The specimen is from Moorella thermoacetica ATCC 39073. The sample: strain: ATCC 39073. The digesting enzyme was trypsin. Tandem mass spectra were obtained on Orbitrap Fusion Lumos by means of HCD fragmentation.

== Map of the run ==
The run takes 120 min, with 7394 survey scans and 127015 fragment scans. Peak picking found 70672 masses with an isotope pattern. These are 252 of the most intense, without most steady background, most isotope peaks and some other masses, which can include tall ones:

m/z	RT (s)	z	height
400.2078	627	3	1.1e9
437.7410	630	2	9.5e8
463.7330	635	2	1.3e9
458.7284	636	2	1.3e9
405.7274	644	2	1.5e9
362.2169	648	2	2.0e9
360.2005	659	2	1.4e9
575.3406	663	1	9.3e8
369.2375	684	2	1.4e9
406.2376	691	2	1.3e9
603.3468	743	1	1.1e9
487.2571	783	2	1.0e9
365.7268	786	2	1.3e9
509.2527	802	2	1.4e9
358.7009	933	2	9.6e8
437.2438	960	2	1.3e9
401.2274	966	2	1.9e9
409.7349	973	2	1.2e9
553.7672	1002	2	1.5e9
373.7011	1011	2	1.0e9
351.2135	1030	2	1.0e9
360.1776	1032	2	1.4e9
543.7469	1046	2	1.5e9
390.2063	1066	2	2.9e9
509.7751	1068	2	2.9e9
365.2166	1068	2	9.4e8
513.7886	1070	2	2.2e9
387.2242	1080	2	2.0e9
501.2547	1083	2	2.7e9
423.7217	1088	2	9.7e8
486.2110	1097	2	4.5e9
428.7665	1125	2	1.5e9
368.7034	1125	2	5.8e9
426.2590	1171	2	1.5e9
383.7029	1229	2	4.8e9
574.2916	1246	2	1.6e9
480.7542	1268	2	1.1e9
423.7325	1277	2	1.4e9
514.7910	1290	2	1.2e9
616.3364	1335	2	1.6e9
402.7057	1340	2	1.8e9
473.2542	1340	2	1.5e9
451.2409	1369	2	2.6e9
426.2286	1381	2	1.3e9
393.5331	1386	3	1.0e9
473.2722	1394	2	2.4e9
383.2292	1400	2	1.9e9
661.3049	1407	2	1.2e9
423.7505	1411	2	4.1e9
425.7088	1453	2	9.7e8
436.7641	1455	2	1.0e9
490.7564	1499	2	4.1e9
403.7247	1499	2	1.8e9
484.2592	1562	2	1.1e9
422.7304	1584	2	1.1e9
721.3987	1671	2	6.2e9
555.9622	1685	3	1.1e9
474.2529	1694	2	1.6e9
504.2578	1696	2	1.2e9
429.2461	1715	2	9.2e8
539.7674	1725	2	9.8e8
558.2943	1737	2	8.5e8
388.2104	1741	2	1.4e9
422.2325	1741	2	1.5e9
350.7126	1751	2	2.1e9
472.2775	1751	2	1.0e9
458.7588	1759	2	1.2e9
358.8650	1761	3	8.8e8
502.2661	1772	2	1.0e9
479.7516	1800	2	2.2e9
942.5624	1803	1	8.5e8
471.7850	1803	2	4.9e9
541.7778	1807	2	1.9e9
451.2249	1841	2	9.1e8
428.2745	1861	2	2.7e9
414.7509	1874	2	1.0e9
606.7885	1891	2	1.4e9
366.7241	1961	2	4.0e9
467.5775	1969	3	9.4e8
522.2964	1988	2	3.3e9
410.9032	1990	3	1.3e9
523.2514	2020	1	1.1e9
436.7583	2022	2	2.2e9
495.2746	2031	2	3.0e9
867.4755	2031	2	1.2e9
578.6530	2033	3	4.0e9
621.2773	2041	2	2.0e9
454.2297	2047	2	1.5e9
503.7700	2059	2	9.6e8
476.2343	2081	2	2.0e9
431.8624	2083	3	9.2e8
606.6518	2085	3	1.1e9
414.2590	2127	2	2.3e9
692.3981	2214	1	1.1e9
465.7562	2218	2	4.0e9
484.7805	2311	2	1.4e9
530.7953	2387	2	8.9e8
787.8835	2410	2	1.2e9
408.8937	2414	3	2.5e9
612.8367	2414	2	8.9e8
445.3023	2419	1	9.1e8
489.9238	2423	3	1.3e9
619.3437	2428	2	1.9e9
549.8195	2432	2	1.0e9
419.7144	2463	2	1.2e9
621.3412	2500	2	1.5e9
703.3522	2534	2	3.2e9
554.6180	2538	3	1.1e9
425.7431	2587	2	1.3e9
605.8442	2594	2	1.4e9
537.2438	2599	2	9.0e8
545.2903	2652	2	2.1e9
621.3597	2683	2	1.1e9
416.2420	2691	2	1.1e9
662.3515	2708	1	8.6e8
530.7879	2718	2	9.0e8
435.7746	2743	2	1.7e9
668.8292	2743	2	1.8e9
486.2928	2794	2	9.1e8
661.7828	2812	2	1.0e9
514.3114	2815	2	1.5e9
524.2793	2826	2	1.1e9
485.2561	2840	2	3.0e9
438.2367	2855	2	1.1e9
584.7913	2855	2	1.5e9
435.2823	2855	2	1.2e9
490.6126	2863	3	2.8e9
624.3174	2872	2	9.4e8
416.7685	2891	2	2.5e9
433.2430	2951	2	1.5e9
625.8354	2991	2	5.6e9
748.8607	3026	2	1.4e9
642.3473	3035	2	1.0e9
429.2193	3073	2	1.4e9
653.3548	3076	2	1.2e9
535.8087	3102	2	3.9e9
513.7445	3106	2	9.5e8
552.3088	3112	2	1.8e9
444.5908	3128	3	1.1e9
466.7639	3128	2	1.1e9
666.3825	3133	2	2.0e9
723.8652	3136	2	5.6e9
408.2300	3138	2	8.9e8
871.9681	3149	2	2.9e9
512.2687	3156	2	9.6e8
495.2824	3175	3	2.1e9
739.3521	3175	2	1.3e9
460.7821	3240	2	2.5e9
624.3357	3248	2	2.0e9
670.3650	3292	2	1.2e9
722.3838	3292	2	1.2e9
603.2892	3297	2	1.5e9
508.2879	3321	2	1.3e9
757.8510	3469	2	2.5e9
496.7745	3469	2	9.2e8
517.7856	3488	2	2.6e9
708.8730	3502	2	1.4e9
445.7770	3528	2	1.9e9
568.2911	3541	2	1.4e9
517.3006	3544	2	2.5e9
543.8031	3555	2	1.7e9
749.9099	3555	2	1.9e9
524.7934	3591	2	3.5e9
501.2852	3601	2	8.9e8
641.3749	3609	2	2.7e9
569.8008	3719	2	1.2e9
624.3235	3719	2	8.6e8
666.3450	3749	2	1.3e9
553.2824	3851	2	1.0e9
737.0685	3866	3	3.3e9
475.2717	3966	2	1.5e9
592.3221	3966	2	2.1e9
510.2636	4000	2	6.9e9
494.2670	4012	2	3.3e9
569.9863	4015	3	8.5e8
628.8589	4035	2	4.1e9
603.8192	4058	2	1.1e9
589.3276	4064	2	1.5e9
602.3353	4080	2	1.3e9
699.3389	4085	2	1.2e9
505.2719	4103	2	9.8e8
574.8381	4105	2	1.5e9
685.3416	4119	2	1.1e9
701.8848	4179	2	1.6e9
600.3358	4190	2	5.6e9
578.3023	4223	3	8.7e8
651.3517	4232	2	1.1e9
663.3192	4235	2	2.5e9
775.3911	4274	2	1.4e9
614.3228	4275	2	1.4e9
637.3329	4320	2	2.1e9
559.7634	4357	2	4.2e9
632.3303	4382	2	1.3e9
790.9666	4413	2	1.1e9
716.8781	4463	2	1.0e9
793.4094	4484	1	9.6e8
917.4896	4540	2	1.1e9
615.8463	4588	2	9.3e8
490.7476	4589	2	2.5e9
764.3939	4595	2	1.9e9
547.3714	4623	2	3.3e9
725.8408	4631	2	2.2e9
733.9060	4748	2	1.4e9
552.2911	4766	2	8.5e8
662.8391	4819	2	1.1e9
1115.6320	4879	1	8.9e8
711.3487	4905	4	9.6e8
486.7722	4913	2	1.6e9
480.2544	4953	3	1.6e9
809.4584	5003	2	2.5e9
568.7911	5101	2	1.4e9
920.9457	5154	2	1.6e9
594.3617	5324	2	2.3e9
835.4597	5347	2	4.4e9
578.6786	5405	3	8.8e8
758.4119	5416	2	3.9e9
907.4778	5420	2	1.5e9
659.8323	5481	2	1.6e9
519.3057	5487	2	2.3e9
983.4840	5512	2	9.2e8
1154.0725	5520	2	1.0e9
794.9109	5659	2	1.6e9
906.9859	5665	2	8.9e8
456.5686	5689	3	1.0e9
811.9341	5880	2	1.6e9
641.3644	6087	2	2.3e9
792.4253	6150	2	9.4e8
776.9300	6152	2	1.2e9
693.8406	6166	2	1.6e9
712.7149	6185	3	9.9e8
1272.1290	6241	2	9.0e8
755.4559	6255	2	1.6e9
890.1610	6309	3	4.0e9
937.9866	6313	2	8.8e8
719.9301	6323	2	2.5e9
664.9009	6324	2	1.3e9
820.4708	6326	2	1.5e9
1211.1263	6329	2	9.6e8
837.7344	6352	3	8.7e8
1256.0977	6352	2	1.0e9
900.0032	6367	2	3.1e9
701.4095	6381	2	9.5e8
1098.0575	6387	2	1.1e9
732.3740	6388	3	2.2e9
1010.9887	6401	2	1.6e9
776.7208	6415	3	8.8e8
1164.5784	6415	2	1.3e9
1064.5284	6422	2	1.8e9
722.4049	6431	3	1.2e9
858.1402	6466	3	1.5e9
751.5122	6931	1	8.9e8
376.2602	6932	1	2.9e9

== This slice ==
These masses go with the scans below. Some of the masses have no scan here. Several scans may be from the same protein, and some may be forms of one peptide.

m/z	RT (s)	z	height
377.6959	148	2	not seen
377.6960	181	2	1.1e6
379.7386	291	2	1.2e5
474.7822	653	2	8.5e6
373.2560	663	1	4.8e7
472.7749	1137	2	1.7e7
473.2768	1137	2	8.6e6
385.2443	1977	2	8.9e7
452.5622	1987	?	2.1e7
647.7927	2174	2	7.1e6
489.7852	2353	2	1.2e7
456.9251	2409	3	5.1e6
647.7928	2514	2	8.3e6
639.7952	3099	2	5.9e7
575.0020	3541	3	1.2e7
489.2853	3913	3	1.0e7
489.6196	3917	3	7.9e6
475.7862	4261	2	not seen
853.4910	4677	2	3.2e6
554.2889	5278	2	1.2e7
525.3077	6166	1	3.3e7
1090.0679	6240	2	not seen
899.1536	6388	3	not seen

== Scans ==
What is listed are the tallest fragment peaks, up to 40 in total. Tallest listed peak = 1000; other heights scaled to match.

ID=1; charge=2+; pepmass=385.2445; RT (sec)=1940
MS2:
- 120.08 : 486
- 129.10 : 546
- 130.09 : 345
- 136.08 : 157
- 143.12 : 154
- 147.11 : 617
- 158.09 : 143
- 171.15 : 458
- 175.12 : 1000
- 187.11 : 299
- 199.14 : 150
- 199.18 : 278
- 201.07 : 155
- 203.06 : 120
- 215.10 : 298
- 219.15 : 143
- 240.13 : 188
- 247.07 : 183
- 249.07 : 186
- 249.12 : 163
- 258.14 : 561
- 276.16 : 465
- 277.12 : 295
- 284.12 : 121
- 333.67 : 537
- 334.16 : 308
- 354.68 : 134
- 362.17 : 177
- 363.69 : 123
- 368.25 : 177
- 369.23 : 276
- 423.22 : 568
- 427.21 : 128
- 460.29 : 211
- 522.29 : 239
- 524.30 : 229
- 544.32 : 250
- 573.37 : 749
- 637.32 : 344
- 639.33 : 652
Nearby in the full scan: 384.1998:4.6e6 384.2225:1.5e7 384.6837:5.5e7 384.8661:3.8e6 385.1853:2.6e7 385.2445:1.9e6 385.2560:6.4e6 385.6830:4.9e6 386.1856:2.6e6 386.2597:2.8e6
Assigned peaks: no ion series assigned
Peptide: unassigned

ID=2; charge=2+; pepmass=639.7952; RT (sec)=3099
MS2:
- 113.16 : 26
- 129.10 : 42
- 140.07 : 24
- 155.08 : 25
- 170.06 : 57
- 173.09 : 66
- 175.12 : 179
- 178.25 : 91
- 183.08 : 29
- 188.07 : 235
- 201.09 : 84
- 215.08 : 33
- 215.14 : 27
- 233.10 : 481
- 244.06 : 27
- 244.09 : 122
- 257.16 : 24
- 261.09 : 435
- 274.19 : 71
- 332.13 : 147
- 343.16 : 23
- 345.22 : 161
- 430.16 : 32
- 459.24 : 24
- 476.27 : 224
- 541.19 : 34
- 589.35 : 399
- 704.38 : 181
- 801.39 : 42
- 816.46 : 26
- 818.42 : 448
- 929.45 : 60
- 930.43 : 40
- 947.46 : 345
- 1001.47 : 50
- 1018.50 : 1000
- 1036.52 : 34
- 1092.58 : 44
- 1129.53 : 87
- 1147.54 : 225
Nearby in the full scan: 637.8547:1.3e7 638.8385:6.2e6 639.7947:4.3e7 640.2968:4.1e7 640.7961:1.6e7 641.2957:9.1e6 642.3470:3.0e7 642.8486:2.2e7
Assigned peaks: 1018.50 -> y9; 233.10 -> a2; 818.42 -> y7; 261.09 -> b2; 589.35 -> y5; 947.46 -> y8; 1147.54 -> y10; 476.27 -> y4; 704.38 -> y6; 175.12 -> y1; 345.22 -> y3; 332.13 -> b3; 244.09 -> internal-EN; 1129.53 -> y10-18; 201.09 -> internal-EA; 274.19 -> y2; 173.09 -> internal-EA-28; 929.45 -> y8-18; 1001.47 -> y9-17; 801.39 -> y7-17; 930.43 -> y8-17; 430.16 -> internal-AEND; 183.08 -> internal-EA-18; 459.24 -> y4-17; 257.16 -> y2-17; 343.16 -> internal-NDL
Peptide: MEAENDLMAVR
Chance of being right: 99%
Competing matches: none in contention

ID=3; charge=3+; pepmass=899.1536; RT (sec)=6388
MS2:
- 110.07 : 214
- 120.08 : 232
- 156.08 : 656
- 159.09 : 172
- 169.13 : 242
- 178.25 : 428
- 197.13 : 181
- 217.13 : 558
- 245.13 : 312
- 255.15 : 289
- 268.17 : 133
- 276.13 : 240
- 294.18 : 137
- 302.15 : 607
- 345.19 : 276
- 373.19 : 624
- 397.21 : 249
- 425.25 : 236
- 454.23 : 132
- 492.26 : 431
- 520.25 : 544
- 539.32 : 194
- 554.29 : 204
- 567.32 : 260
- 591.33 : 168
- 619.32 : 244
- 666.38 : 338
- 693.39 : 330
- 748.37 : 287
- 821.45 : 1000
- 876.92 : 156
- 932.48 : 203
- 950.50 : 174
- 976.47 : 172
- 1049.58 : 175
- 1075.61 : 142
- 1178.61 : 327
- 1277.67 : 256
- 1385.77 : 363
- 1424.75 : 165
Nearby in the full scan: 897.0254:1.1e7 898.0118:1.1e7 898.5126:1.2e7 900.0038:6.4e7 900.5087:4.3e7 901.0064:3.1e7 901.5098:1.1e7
Assigned peaks: no ion series assigned
Peptide: no peptide assigned

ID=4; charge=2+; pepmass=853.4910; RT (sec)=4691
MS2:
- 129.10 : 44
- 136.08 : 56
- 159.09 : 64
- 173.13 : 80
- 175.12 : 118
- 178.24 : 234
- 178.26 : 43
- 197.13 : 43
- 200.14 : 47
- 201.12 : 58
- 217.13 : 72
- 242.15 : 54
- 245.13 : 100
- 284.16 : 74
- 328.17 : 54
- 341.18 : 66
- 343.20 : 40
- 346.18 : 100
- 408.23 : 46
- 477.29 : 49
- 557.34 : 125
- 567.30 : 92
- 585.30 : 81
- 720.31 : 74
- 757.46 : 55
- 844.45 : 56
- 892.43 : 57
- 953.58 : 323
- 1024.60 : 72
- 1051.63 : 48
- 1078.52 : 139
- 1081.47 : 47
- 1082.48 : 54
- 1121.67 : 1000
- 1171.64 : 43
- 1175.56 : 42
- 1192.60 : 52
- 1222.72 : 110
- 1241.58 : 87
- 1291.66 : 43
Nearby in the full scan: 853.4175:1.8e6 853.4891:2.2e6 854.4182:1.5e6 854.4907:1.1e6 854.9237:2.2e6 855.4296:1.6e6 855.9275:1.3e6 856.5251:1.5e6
Assigned peaks: 1121.67 -> y11; 953.58 -> y9; 557.34 -> y5; 175.12 -> y1; 1222.72 -> y12; 245.13 -> internal-PF; 346.18 -> internal-PFT; 567.30 -> b5-18; 585.30 -> b5; 173.13 -> internal-SI-28; 284.16 -> internal-PVS; 217.13 -> internal-PF-28; 201.12 -> internal-SI; 757.46 -> y7; 328.17 -> internal-PFT-18; 477.29 -> y9^2; 197.13 -> internal-PV
Peptide: (pyro)-QKPFTPAPVSIPLTAR
Chance of being right: 90%
Competing matches: none in contention

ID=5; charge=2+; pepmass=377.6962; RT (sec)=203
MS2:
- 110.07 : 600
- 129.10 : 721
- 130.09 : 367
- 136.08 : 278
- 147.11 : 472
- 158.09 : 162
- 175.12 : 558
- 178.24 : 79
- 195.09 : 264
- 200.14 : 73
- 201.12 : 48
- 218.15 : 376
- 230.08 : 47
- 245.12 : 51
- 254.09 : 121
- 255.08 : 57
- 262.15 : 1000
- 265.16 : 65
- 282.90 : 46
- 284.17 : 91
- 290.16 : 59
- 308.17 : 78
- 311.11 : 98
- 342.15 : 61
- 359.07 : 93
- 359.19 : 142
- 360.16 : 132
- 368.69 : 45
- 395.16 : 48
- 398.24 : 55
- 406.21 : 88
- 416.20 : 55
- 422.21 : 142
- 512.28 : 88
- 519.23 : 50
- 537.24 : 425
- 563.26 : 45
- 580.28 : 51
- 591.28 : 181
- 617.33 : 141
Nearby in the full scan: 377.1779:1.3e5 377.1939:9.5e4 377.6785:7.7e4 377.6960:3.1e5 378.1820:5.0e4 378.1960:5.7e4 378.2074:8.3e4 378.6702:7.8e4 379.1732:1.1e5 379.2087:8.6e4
Assigned peaks: 129.10 -> y1-18; 110.07 -> imm. H; 147.11 -> y1; 537.24 -> b5; 218.15 -> y2; 130.09 -> y1-17; 195.09 -> b2; 422.21 -> b4; 308.17 -> b3; 200.14 -> y2-18; 290.16 -> b3-18; 519.23 -> b5-18; 201.12 -> y2-17; 230.08 -> internal-ND; 368.69 -> prec-18^2
Peptide: HGLNDAK
Chance of being right: 99%
Competing matches: none in contention

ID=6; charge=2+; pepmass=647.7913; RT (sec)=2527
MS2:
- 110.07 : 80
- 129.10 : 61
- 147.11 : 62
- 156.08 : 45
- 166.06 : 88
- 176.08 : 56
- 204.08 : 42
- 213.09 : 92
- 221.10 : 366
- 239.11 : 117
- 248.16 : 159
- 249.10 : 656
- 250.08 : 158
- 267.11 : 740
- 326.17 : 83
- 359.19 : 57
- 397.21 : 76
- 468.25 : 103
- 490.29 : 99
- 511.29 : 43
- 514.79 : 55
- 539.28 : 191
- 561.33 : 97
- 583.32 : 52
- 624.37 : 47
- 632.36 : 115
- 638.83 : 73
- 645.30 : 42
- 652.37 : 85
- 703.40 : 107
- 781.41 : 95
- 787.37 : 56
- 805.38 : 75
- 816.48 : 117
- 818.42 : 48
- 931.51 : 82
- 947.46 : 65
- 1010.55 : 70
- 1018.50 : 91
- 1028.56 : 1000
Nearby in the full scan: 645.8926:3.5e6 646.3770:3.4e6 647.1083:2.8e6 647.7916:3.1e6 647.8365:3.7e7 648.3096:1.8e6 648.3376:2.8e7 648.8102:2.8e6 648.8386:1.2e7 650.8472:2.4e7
Against scan 2, this peptide measures about 15.99 Da heavier. Shared peaks include scan 2's y7, y8 and y9.
Assigned peaks: 213.09 -> b2-64; 1018.50 -> y9; 947.46 -> y8; 818.42 -> y7
Peptide: M(ox)EAENDLMAVR
Chance of being right: 90%
Competing matches: none in contention
Apparently also in the isolation window: EHPDLAAALETK, 2+, precursor 647.84. Ions: 147.11 -> y1; 248.16 -> y2; 267.11 -> b2; 490.29 -> y4; 561.33 -> y5; 632.36 -> y6; 703.40 -> y7; 805.38 -> b8; 816.48 -> y8; 931.51 -> y9; 1028.56 -> y10

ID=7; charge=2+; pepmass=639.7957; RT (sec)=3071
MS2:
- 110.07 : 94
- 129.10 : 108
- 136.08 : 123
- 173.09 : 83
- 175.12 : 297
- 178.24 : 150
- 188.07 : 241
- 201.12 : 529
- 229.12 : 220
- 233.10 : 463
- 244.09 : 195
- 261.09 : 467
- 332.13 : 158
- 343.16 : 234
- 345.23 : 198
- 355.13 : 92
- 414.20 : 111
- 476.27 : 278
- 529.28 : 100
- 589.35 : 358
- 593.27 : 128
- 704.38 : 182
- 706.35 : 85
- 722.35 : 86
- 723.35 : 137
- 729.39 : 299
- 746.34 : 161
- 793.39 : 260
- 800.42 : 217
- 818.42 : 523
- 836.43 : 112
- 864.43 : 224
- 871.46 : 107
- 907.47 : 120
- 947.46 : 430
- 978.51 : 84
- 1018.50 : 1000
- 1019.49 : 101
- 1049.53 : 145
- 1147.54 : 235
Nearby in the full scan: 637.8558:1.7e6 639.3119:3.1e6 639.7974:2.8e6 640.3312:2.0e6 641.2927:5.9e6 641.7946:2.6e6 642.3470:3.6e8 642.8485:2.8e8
Same precursor as scan 2 and at about the same time. Recurring here: that scan's y3, y4, y5, y6, y7, y8, y9 and y10.
Assigned peaks: 1018.50 -> y9; 818.42 -> y7; 261.09 -> b2; 233.10 -> a2; 947.46 -> y8; 589.35 -> y5; 175.12 -> y1; 476.27 -> y4; 1147.54 -> y10; 345.23 -> y3; 244.09 -> internal-EN; 704.38 -> y6; 332.13 -> b3
Peptide: MEAENDLMAVR
Chance of being right: 99%
Competing matches: none in contention
Apparently also in the isolation window: DLNAASIEAAM(ox)R, 2+, precursor 639.31. Ions: 229.12 -> b2; 343.16 -> b3; 414.20 -> b4; 593.27 -> y5; 706.35 -> y6; 793.39 -> y7; 864.43 -> y8

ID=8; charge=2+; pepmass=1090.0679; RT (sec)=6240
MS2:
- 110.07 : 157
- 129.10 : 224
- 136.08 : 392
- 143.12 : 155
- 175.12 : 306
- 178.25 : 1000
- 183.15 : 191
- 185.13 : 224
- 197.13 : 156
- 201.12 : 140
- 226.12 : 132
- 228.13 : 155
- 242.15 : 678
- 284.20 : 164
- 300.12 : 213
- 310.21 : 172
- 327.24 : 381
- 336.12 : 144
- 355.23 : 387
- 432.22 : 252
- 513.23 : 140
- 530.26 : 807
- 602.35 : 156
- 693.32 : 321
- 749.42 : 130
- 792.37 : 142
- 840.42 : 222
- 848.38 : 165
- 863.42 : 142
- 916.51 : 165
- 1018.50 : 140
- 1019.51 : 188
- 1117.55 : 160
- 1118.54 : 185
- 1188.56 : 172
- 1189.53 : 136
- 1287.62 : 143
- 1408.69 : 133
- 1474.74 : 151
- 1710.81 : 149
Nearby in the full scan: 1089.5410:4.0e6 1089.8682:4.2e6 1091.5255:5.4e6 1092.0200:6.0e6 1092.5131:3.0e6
Assigned peaks: 530.26 -> y5; 242.15 -> b3; 136.08 -> imm. Y; 355.23 -> b4; 327.24 -> a4; 693.32 -> y6; 129.10 -> y1-18; 185.13 -> b2; 1019.51 -> y10; 284.20 -> internal-GLL; 228.13 -> internal-GVA; 1710.81 -> y16; 863.42 -> y8; 513.23 -> y5-17
Peptide: LAGLLPGTWSYGVAVYPDNGK with an M+1 precursor
Chance of being right: 90%
Competing matches: none in contention

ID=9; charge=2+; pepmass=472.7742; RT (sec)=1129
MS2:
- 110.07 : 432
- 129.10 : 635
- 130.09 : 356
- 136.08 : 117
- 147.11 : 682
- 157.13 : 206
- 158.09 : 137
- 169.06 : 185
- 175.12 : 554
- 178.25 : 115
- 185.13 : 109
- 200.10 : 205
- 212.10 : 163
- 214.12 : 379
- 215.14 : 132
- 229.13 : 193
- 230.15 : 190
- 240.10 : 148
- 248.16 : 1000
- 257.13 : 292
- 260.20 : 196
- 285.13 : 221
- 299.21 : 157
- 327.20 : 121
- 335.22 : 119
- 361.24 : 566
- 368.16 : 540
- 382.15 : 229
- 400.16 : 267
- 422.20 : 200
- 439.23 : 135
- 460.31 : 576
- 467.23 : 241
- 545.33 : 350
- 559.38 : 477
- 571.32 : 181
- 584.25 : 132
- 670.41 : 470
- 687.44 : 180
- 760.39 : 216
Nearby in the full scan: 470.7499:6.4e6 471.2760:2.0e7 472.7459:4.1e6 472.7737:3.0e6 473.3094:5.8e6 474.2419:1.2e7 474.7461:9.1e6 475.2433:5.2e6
Assigned peaks: 248.16 -> y2; 147.11 -> y1; 129.10 -> y1-18; 460.31 -> y4; 361.24 -> y3; 368.16 -> b4-18; 559.38 -> y5; 670.41 -> y6-17; 130.09 -> y1-17; 257.13 -> internal-GAQ; 467.23 -> b5-18; 200.10 -> internal-AQ; 230.15 -> y2-18; 169.06 -> b2-18; 687.44 -> y6; 240.10 -> b3-18; 215.14 -> internal-IT; 327.20 -> internal-QVV; 335.22 -> y6-18^2
Peptide: EGAQVVITK
Chance of being right: 99%
Competing matches: none in contention

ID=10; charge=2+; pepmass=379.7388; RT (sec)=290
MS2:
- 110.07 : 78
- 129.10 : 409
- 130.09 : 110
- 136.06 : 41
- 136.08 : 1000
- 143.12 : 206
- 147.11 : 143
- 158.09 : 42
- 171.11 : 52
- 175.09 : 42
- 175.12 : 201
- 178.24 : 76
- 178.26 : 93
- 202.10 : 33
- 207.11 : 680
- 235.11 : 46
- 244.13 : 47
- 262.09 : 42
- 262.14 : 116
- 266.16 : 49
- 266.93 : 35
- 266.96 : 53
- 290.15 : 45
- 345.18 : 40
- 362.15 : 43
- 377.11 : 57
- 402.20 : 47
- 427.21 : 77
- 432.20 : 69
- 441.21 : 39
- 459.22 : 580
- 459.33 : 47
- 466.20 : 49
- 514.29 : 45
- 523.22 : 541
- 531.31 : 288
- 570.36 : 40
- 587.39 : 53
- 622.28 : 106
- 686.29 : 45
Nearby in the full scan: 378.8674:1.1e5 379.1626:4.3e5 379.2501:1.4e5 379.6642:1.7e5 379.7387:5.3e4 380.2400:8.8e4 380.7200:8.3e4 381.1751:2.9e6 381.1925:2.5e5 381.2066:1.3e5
Assigned peaks: no ion series assigned
Peptide: unidentified

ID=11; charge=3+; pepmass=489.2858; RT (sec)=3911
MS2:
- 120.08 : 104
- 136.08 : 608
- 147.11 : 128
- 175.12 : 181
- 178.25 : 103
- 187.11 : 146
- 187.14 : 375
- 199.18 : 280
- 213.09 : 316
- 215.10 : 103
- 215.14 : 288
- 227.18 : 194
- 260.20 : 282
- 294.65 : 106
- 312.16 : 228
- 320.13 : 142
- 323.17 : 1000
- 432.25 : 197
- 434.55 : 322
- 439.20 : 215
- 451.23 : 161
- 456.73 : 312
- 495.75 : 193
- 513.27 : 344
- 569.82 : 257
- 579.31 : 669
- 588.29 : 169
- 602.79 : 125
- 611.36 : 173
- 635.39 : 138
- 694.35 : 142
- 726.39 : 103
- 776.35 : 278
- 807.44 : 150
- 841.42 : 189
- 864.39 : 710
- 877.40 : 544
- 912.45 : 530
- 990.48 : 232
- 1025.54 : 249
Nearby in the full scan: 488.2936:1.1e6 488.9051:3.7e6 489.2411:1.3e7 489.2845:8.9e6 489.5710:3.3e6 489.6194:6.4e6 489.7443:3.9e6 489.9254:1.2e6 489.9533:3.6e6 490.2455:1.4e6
Assigned peaks: 912.45 -> y8; 187.14 -> a2; 513.27 -> y9^2; 456.73 -> y8^2; 215.14 -> b2; 569.82 -> y10^2; 1025.54 -> y9; 841.42 -> y7; 175.12 -> y1; 611.36 -> y5; 726.39 -> y6
Peptide: ITILIADDHSLVR
Chance of being right: 99%
Competing matches: none in contention
Apparently also in the isolation window: YPDVITGMHFER, 3+, precursor 488.90. Ions: 588.29 -> y4; 776.35 -> y6; 877.40 -> y7; 990.48 -> y8

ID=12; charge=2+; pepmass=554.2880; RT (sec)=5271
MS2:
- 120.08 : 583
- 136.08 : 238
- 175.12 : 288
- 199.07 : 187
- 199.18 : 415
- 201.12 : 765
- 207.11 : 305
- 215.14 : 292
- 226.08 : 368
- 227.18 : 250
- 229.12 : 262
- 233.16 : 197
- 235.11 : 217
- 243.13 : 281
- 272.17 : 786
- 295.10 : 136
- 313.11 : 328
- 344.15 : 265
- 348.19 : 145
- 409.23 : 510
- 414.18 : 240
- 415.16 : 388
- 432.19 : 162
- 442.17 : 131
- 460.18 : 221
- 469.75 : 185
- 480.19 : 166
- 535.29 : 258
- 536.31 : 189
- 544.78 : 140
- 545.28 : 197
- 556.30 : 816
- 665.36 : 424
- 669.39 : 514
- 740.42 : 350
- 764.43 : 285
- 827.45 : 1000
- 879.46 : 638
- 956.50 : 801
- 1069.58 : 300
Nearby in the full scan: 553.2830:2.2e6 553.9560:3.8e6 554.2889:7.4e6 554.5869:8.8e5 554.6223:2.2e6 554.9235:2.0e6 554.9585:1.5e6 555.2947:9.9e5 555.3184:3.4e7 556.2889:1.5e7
Assigned peaks: 201.12 -> a2; 879.46 -> y7; 120.08 -> imm. F; 665.36 -> y5; 175.12 -> y1; 764.43 -> y6; 344.15 -> b3; 229.12 -> b2; 545.28 -> prec-18^2; 536.31 -> y4
Peptide: DLDVELFTR
Chance of being right: 99%
Competing matches: none in contention
Apparently also in the isolation window: ENSFLLESALFHPR, 3+, precursor 553.95. Ions: 272.17 -> y2; 409.23 -> y3; 556.30 -> y4; 669.39 -> y5; 740.42 -> y6; 827.45 -> y7; 956.50 -> y8; 1069.58 -> y9

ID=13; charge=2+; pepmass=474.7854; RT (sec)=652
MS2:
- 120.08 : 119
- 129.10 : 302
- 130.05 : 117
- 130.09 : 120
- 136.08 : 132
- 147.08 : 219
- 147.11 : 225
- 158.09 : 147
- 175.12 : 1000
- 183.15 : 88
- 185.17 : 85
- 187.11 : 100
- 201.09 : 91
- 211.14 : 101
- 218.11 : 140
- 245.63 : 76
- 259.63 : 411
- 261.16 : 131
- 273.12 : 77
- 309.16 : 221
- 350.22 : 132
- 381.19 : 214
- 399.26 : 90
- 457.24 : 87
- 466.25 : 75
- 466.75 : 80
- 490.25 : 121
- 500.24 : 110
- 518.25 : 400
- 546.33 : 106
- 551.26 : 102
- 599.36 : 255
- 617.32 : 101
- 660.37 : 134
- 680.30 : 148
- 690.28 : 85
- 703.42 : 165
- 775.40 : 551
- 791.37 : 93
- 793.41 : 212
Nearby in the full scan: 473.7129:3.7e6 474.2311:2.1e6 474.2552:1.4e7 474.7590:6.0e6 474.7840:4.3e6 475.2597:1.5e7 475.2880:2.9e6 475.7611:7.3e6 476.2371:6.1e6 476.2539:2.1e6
Assigned peaks: 129.10 -> y1-18; 599.36 -> y6; 147.11 -> y1; 350.22 -> b3; 130.09 -> y1-17; 185.17 -> a2
Peptide: VIHPGVAQK
Chance of being right: 90%
Competing matches: none in contention

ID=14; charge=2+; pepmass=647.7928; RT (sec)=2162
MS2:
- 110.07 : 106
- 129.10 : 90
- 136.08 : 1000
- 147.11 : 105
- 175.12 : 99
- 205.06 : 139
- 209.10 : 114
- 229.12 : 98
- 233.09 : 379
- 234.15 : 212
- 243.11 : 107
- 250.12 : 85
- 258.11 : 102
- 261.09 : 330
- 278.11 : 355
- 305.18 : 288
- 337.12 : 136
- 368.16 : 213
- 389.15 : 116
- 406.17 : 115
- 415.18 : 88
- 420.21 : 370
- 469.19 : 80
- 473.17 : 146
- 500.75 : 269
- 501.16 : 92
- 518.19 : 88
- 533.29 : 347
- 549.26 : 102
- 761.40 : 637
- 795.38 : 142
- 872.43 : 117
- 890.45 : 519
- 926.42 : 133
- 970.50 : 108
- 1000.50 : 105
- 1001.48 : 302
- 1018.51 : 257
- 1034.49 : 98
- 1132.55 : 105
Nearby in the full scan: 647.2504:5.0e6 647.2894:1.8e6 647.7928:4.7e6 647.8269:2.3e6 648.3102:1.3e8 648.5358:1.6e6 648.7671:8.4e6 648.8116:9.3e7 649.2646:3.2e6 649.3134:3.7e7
Against scan 7, this peptide measures about 15.99 Da heavier. The peaks in common include scan 7's b2 and y1. Shifted by that mass: that scan's y9 to 1034.49.
Assigned peaks: 233.09 -> a2; 261.09 -> b2; 970.50 -> y9-64; 175.12 -> y1; 1034.49 -> y9
Peptide: MEAENDLM(ox)AVR
Chance of being right: 55%
Competing matches: TEHMFMQVDR with an M+1 precursor, probability 5%
Apparently also in the isolation window: YNQEIDIDASK, 2+, precursor 648.31. Ions: 147.11 -> y1; 234.15 -> y2; 278.11 -> b2; 305.18 -> y3; 406.17 -> b3; 420.21 -> y4; 533.29 -> y5; 761.40 -> y7; 890.45 -> y8; 1018.51 -> y9; 1132.55 -> y10

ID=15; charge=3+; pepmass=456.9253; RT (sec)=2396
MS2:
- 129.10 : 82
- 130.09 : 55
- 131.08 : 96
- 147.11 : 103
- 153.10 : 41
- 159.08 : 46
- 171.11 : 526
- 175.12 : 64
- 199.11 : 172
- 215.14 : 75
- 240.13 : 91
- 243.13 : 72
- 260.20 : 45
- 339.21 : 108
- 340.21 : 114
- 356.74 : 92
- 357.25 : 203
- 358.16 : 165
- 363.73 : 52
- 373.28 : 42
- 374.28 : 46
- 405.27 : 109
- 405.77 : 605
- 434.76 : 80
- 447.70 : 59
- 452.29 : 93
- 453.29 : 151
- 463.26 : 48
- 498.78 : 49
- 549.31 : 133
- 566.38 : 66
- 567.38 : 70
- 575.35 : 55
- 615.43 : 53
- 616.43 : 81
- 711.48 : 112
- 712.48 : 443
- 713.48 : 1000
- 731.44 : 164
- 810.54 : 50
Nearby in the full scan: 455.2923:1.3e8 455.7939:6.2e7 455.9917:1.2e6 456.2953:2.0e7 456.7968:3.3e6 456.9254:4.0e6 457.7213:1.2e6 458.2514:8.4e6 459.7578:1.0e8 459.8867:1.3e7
Assigned peaks: 731.44 -> y7; 549.31 -> y11^2; 131.08 -> a2; 434.76 -> y8^2; 175.12 -> y1; 575.35 -> y5; 498.78 -> y10^2; 463.26 -> y9^2; 159.08 -> b2
Peptide: SAITAGHGVSLLSR
Chance of being right: 90%
Competing matches: none in contention

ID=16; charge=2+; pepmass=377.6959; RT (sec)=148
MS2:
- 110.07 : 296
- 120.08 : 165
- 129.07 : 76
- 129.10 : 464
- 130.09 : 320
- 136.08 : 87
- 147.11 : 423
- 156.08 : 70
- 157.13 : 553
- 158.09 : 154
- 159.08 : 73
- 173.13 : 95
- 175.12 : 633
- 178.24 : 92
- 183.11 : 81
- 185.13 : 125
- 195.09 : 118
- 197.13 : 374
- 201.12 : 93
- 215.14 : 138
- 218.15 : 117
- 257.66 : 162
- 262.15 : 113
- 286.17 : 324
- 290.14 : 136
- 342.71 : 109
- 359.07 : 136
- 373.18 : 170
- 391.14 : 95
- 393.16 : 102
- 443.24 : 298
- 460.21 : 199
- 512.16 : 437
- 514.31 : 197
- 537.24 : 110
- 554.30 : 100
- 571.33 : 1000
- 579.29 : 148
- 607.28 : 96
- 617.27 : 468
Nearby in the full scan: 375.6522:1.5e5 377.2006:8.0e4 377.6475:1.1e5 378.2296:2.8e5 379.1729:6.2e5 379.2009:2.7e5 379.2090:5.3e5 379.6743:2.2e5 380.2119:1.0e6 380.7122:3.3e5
Same precursor as scan 5. Shared peaks include that scan's b2, b5, y1 and y2.
Assigned peaks: 129.10 -> y1-18; 147.11 -> y1; 130.09 -> y1-17; 110.07 -> imm. H; 195.09 -> b2; 218.15 -> y2; 537.24 -> b5; 201.12 -> y2-17
Peptide: HGLNDAK
Chance of being right: 90%
Competing matches: none in contention

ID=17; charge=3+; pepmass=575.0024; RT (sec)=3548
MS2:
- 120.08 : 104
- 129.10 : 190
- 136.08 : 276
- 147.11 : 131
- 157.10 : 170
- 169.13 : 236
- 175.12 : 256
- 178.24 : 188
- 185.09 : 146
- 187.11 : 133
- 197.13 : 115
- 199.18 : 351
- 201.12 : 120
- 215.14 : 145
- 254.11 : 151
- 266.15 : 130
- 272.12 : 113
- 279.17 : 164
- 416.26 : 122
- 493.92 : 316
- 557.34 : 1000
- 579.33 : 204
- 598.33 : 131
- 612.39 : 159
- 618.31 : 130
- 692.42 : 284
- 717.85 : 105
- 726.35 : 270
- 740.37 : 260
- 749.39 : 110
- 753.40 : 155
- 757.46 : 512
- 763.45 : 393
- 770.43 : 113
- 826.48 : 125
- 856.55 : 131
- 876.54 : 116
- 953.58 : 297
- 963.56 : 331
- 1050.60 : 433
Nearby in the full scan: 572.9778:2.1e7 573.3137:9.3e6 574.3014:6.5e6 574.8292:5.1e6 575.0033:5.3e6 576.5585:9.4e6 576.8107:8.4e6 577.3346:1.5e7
Compared with scan 4, the neutral mass is about 17.02 Da heavier. Shared peaks include that scan's y1, y5, y7 and y9.
Assigned peaks: 557.34 -> y5; 757.46 -> y7; 953.58 -> y9; 175.12 -> y1; 279.17 -> y5^2; 753.40 -> b7-17; 266.15 -> internal-PAP; 770.43 -> b7; 120.08 -> imm. F
Peptide: QKPFTPAPVSIPLTAR
Chance of being right: 90%
Competing matches: none in contention

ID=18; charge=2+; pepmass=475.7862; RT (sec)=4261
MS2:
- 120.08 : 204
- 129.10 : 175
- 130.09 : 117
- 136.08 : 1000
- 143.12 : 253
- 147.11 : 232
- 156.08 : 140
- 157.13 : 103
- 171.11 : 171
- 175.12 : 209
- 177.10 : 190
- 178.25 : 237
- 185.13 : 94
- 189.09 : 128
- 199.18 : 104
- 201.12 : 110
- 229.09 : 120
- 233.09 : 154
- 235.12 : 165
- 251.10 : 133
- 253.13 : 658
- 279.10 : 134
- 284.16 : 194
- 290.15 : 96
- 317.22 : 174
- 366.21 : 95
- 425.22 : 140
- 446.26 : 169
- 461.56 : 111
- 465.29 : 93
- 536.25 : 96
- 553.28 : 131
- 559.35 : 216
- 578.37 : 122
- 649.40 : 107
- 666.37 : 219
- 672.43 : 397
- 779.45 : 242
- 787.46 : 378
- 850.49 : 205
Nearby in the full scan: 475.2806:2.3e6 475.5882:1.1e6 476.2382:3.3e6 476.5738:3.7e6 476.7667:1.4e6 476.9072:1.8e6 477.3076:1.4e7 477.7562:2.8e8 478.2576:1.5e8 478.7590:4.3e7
Assigned peaks: 253.13 -> y2; 284.16 -> b3-18; 235.12 -> y2-18; 156.08 -> y1; 189.09 -> b2; 578.37 -> y5; 649.40 -> y6; 366.21 -> y3; 465.29 -> y4
Peptide: STLALVLPH
Chance of being right: 99%
Competing matches: none in contention

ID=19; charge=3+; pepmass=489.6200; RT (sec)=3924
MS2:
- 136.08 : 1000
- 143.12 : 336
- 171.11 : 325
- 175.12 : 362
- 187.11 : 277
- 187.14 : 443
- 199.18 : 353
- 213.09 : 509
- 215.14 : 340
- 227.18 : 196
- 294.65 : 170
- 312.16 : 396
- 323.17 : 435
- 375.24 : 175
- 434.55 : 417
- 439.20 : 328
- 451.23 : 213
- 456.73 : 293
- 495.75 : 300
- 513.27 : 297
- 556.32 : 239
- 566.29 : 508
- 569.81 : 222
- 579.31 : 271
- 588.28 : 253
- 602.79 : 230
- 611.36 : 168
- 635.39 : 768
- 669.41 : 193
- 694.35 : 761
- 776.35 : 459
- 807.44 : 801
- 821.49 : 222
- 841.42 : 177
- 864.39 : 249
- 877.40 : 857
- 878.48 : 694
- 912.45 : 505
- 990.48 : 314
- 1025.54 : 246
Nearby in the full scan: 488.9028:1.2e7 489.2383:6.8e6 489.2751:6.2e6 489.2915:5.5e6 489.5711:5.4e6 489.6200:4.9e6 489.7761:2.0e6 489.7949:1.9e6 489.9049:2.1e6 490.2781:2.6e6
Assigned peaks: 912.45 -> y8; 187.14 -> a2; 175.12 -> y1; 215.14 -> b2; 513.27 -> y9^2; 456.73 -> y8^2; 1025.54 -> y9; 569.81 -> y10^2; 841.42 -> y7; 611.36 -> y5
Peptide: ITILIADDHSLVR with an M+1 precursor
Chance of being right: 99%
Competing matches: none in contention

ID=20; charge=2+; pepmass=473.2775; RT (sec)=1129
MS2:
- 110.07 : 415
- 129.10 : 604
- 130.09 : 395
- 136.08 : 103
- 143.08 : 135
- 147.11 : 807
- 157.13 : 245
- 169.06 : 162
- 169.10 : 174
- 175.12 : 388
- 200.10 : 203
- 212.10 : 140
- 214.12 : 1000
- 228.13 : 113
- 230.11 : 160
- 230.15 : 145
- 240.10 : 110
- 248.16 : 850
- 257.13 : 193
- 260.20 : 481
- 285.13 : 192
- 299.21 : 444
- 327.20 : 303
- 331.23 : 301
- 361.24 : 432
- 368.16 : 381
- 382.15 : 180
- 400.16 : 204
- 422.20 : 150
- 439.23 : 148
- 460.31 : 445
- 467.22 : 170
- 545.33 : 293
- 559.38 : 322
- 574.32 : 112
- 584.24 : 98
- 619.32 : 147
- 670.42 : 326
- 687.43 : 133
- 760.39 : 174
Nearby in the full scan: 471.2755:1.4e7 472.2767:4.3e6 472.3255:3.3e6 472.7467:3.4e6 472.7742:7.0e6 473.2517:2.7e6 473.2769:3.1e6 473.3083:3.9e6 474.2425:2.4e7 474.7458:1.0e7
Assigned peaks: 248.16 -> y2; 147.11 -> y1; 129.10 -> y1-18; 460.31 -> y4; 361.24 -> y3; 130.09 -> y1-17; 368.16 -> b4-18; 670.42 -> y6-17; 559.38 -> y5; 327.20 -> internal-QVV; 200.10 -> internal-AQ; 257.13 -> internal-GAQ; 467.22 -> b5-18; 169.06 -> b2-18; 230.11 -> a3; 230.15 -> y2-18; 228.13 -> internal-QV; 240.10 -> b3-18
Peptide: EGAQVVITK with an M+1 precursor
Chance of being right: 99%
Competing matches: none in contention

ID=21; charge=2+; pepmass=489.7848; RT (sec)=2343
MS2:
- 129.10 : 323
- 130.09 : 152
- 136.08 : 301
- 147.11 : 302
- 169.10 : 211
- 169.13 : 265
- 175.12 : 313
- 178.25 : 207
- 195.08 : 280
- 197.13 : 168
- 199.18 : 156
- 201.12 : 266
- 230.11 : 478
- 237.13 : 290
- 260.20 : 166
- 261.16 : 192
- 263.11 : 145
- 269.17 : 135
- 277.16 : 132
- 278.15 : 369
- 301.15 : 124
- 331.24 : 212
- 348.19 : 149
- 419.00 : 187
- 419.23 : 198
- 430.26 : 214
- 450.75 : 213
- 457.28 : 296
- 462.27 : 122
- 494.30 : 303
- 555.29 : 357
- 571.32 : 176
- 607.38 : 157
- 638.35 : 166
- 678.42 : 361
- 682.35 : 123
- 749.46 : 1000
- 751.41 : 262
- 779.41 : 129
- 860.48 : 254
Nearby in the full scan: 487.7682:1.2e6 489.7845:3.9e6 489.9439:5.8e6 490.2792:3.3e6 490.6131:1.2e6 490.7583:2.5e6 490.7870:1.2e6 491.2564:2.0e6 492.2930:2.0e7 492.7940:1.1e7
Assigned peaks: 749.46 -> y7; 230.11 -> b2; 678.42 -> y6; 129.10 -> y1-18; 494.30 -> y4; 147.11 -> y1; 136.08 -> imm. Y; 860.48 -> y8-17; 331.24 -> y3; 419.23 -> internal-AALY; 260.20 -> y2; 607.38 -> y5; 130.09 -> y1-17; 348.19 -> internal-ALY; 301.15 -> b3
Peptide: TQAALYALK
Chance of being right: 99%
Competing matches: none in contention

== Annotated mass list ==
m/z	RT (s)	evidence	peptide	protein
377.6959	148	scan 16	HGLNDAK	Stage 0 sporulation protein A homolog (Q2RJU9)
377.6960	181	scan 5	HGLNDAK	Stage 0 sporulation protein A homolog (Q2RJU9)
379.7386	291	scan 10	unlabelled	-
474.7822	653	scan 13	VIHPGVAQK	Stage 0 sporulation protein A homolog (Q2RJU9)
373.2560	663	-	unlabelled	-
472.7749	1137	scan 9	EGAQVVITK	Stage 0 sporulation protein A homolog (Q2RKM8)
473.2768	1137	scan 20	EGAQVVITK with an M+1 precursor	Stage 0 sporulation protein A homolog (Q2RKM8)
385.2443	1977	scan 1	unlabelled	-
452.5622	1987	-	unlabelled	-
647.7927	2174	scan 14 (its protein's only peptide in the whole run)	MEAENDLM(ox)AVR (uncertain)	lysS, if the peptide is right (rests on one peptide)
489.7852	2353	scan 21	TQAALYALK	Stage 0 sporulation protein A homolog (Q2RJU9)
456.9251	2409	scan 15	SAITAGHGVSLLSR	Transcriptional regulator, LysR family (Q2RLB0)
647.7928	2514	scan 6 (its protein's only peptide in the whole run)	M(ox)EAENDLMAVR	lysS (rests on one peptide)
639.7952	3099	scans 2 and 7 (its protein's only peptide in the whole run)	MEAENDLMAVR	lysS (rests on one peptide)
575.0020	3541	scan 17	QKPFTPAPVSIPLTAR	Stage 0 sporulation protein A homolog (Q2RJU9)
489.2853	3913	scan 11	ITILIADDHSLVR	Stage 0 sporulation protein A homolog (Q2RJU9)
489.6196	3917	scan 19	ITILIADDHSLVR with an M+1 precursor	Stage 0 sporulation protein A homolog (Q2RJU9)
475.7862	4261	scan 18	STLALVLPH	Stage 0 sporulation protein A homolog (Q2RKM8)
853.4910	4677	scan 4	(pyro)-QKPFTPAPVSIPLTAR	Stage 0 sporulation protein A homolog (Q2RJU9)
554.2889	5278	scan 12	DLDVELFTR	Transcriptional regulator, LysR family (Q2RLB0)
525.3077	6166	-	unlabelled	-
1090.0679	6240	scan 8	LAGLLPGTWSYGVAVYPDNGK with an M+1 precursor	Stage 0 sporulation protein A homolog (Q2RKM8)
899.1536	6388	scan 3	unlabelled	-

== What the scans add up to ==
- Scans 4, 5, 11, 13, 16, 17, 19 and 21: 5 peptides of Stage 0 sporulation protein A homolog (Moth_0975, Q2RJU9). These scans cover residues 7-19, 129-137, 145-160 and 205-220 of its 222 residues.
- Scans 8, 9, 18 and 20: 3 peptides of Stage 0 sporulation protein A homolog (Moth_0692, Q2RKM8). These scans cover residues 196-204 and 208-237 of its 270 residues.
- Scans 12 and 15: 2 peptides of Transcriptional regulator, LysR family (Moth_0448, Q2RLB0). These scans cover residues 42-50 and 229-242 of its 297 residues.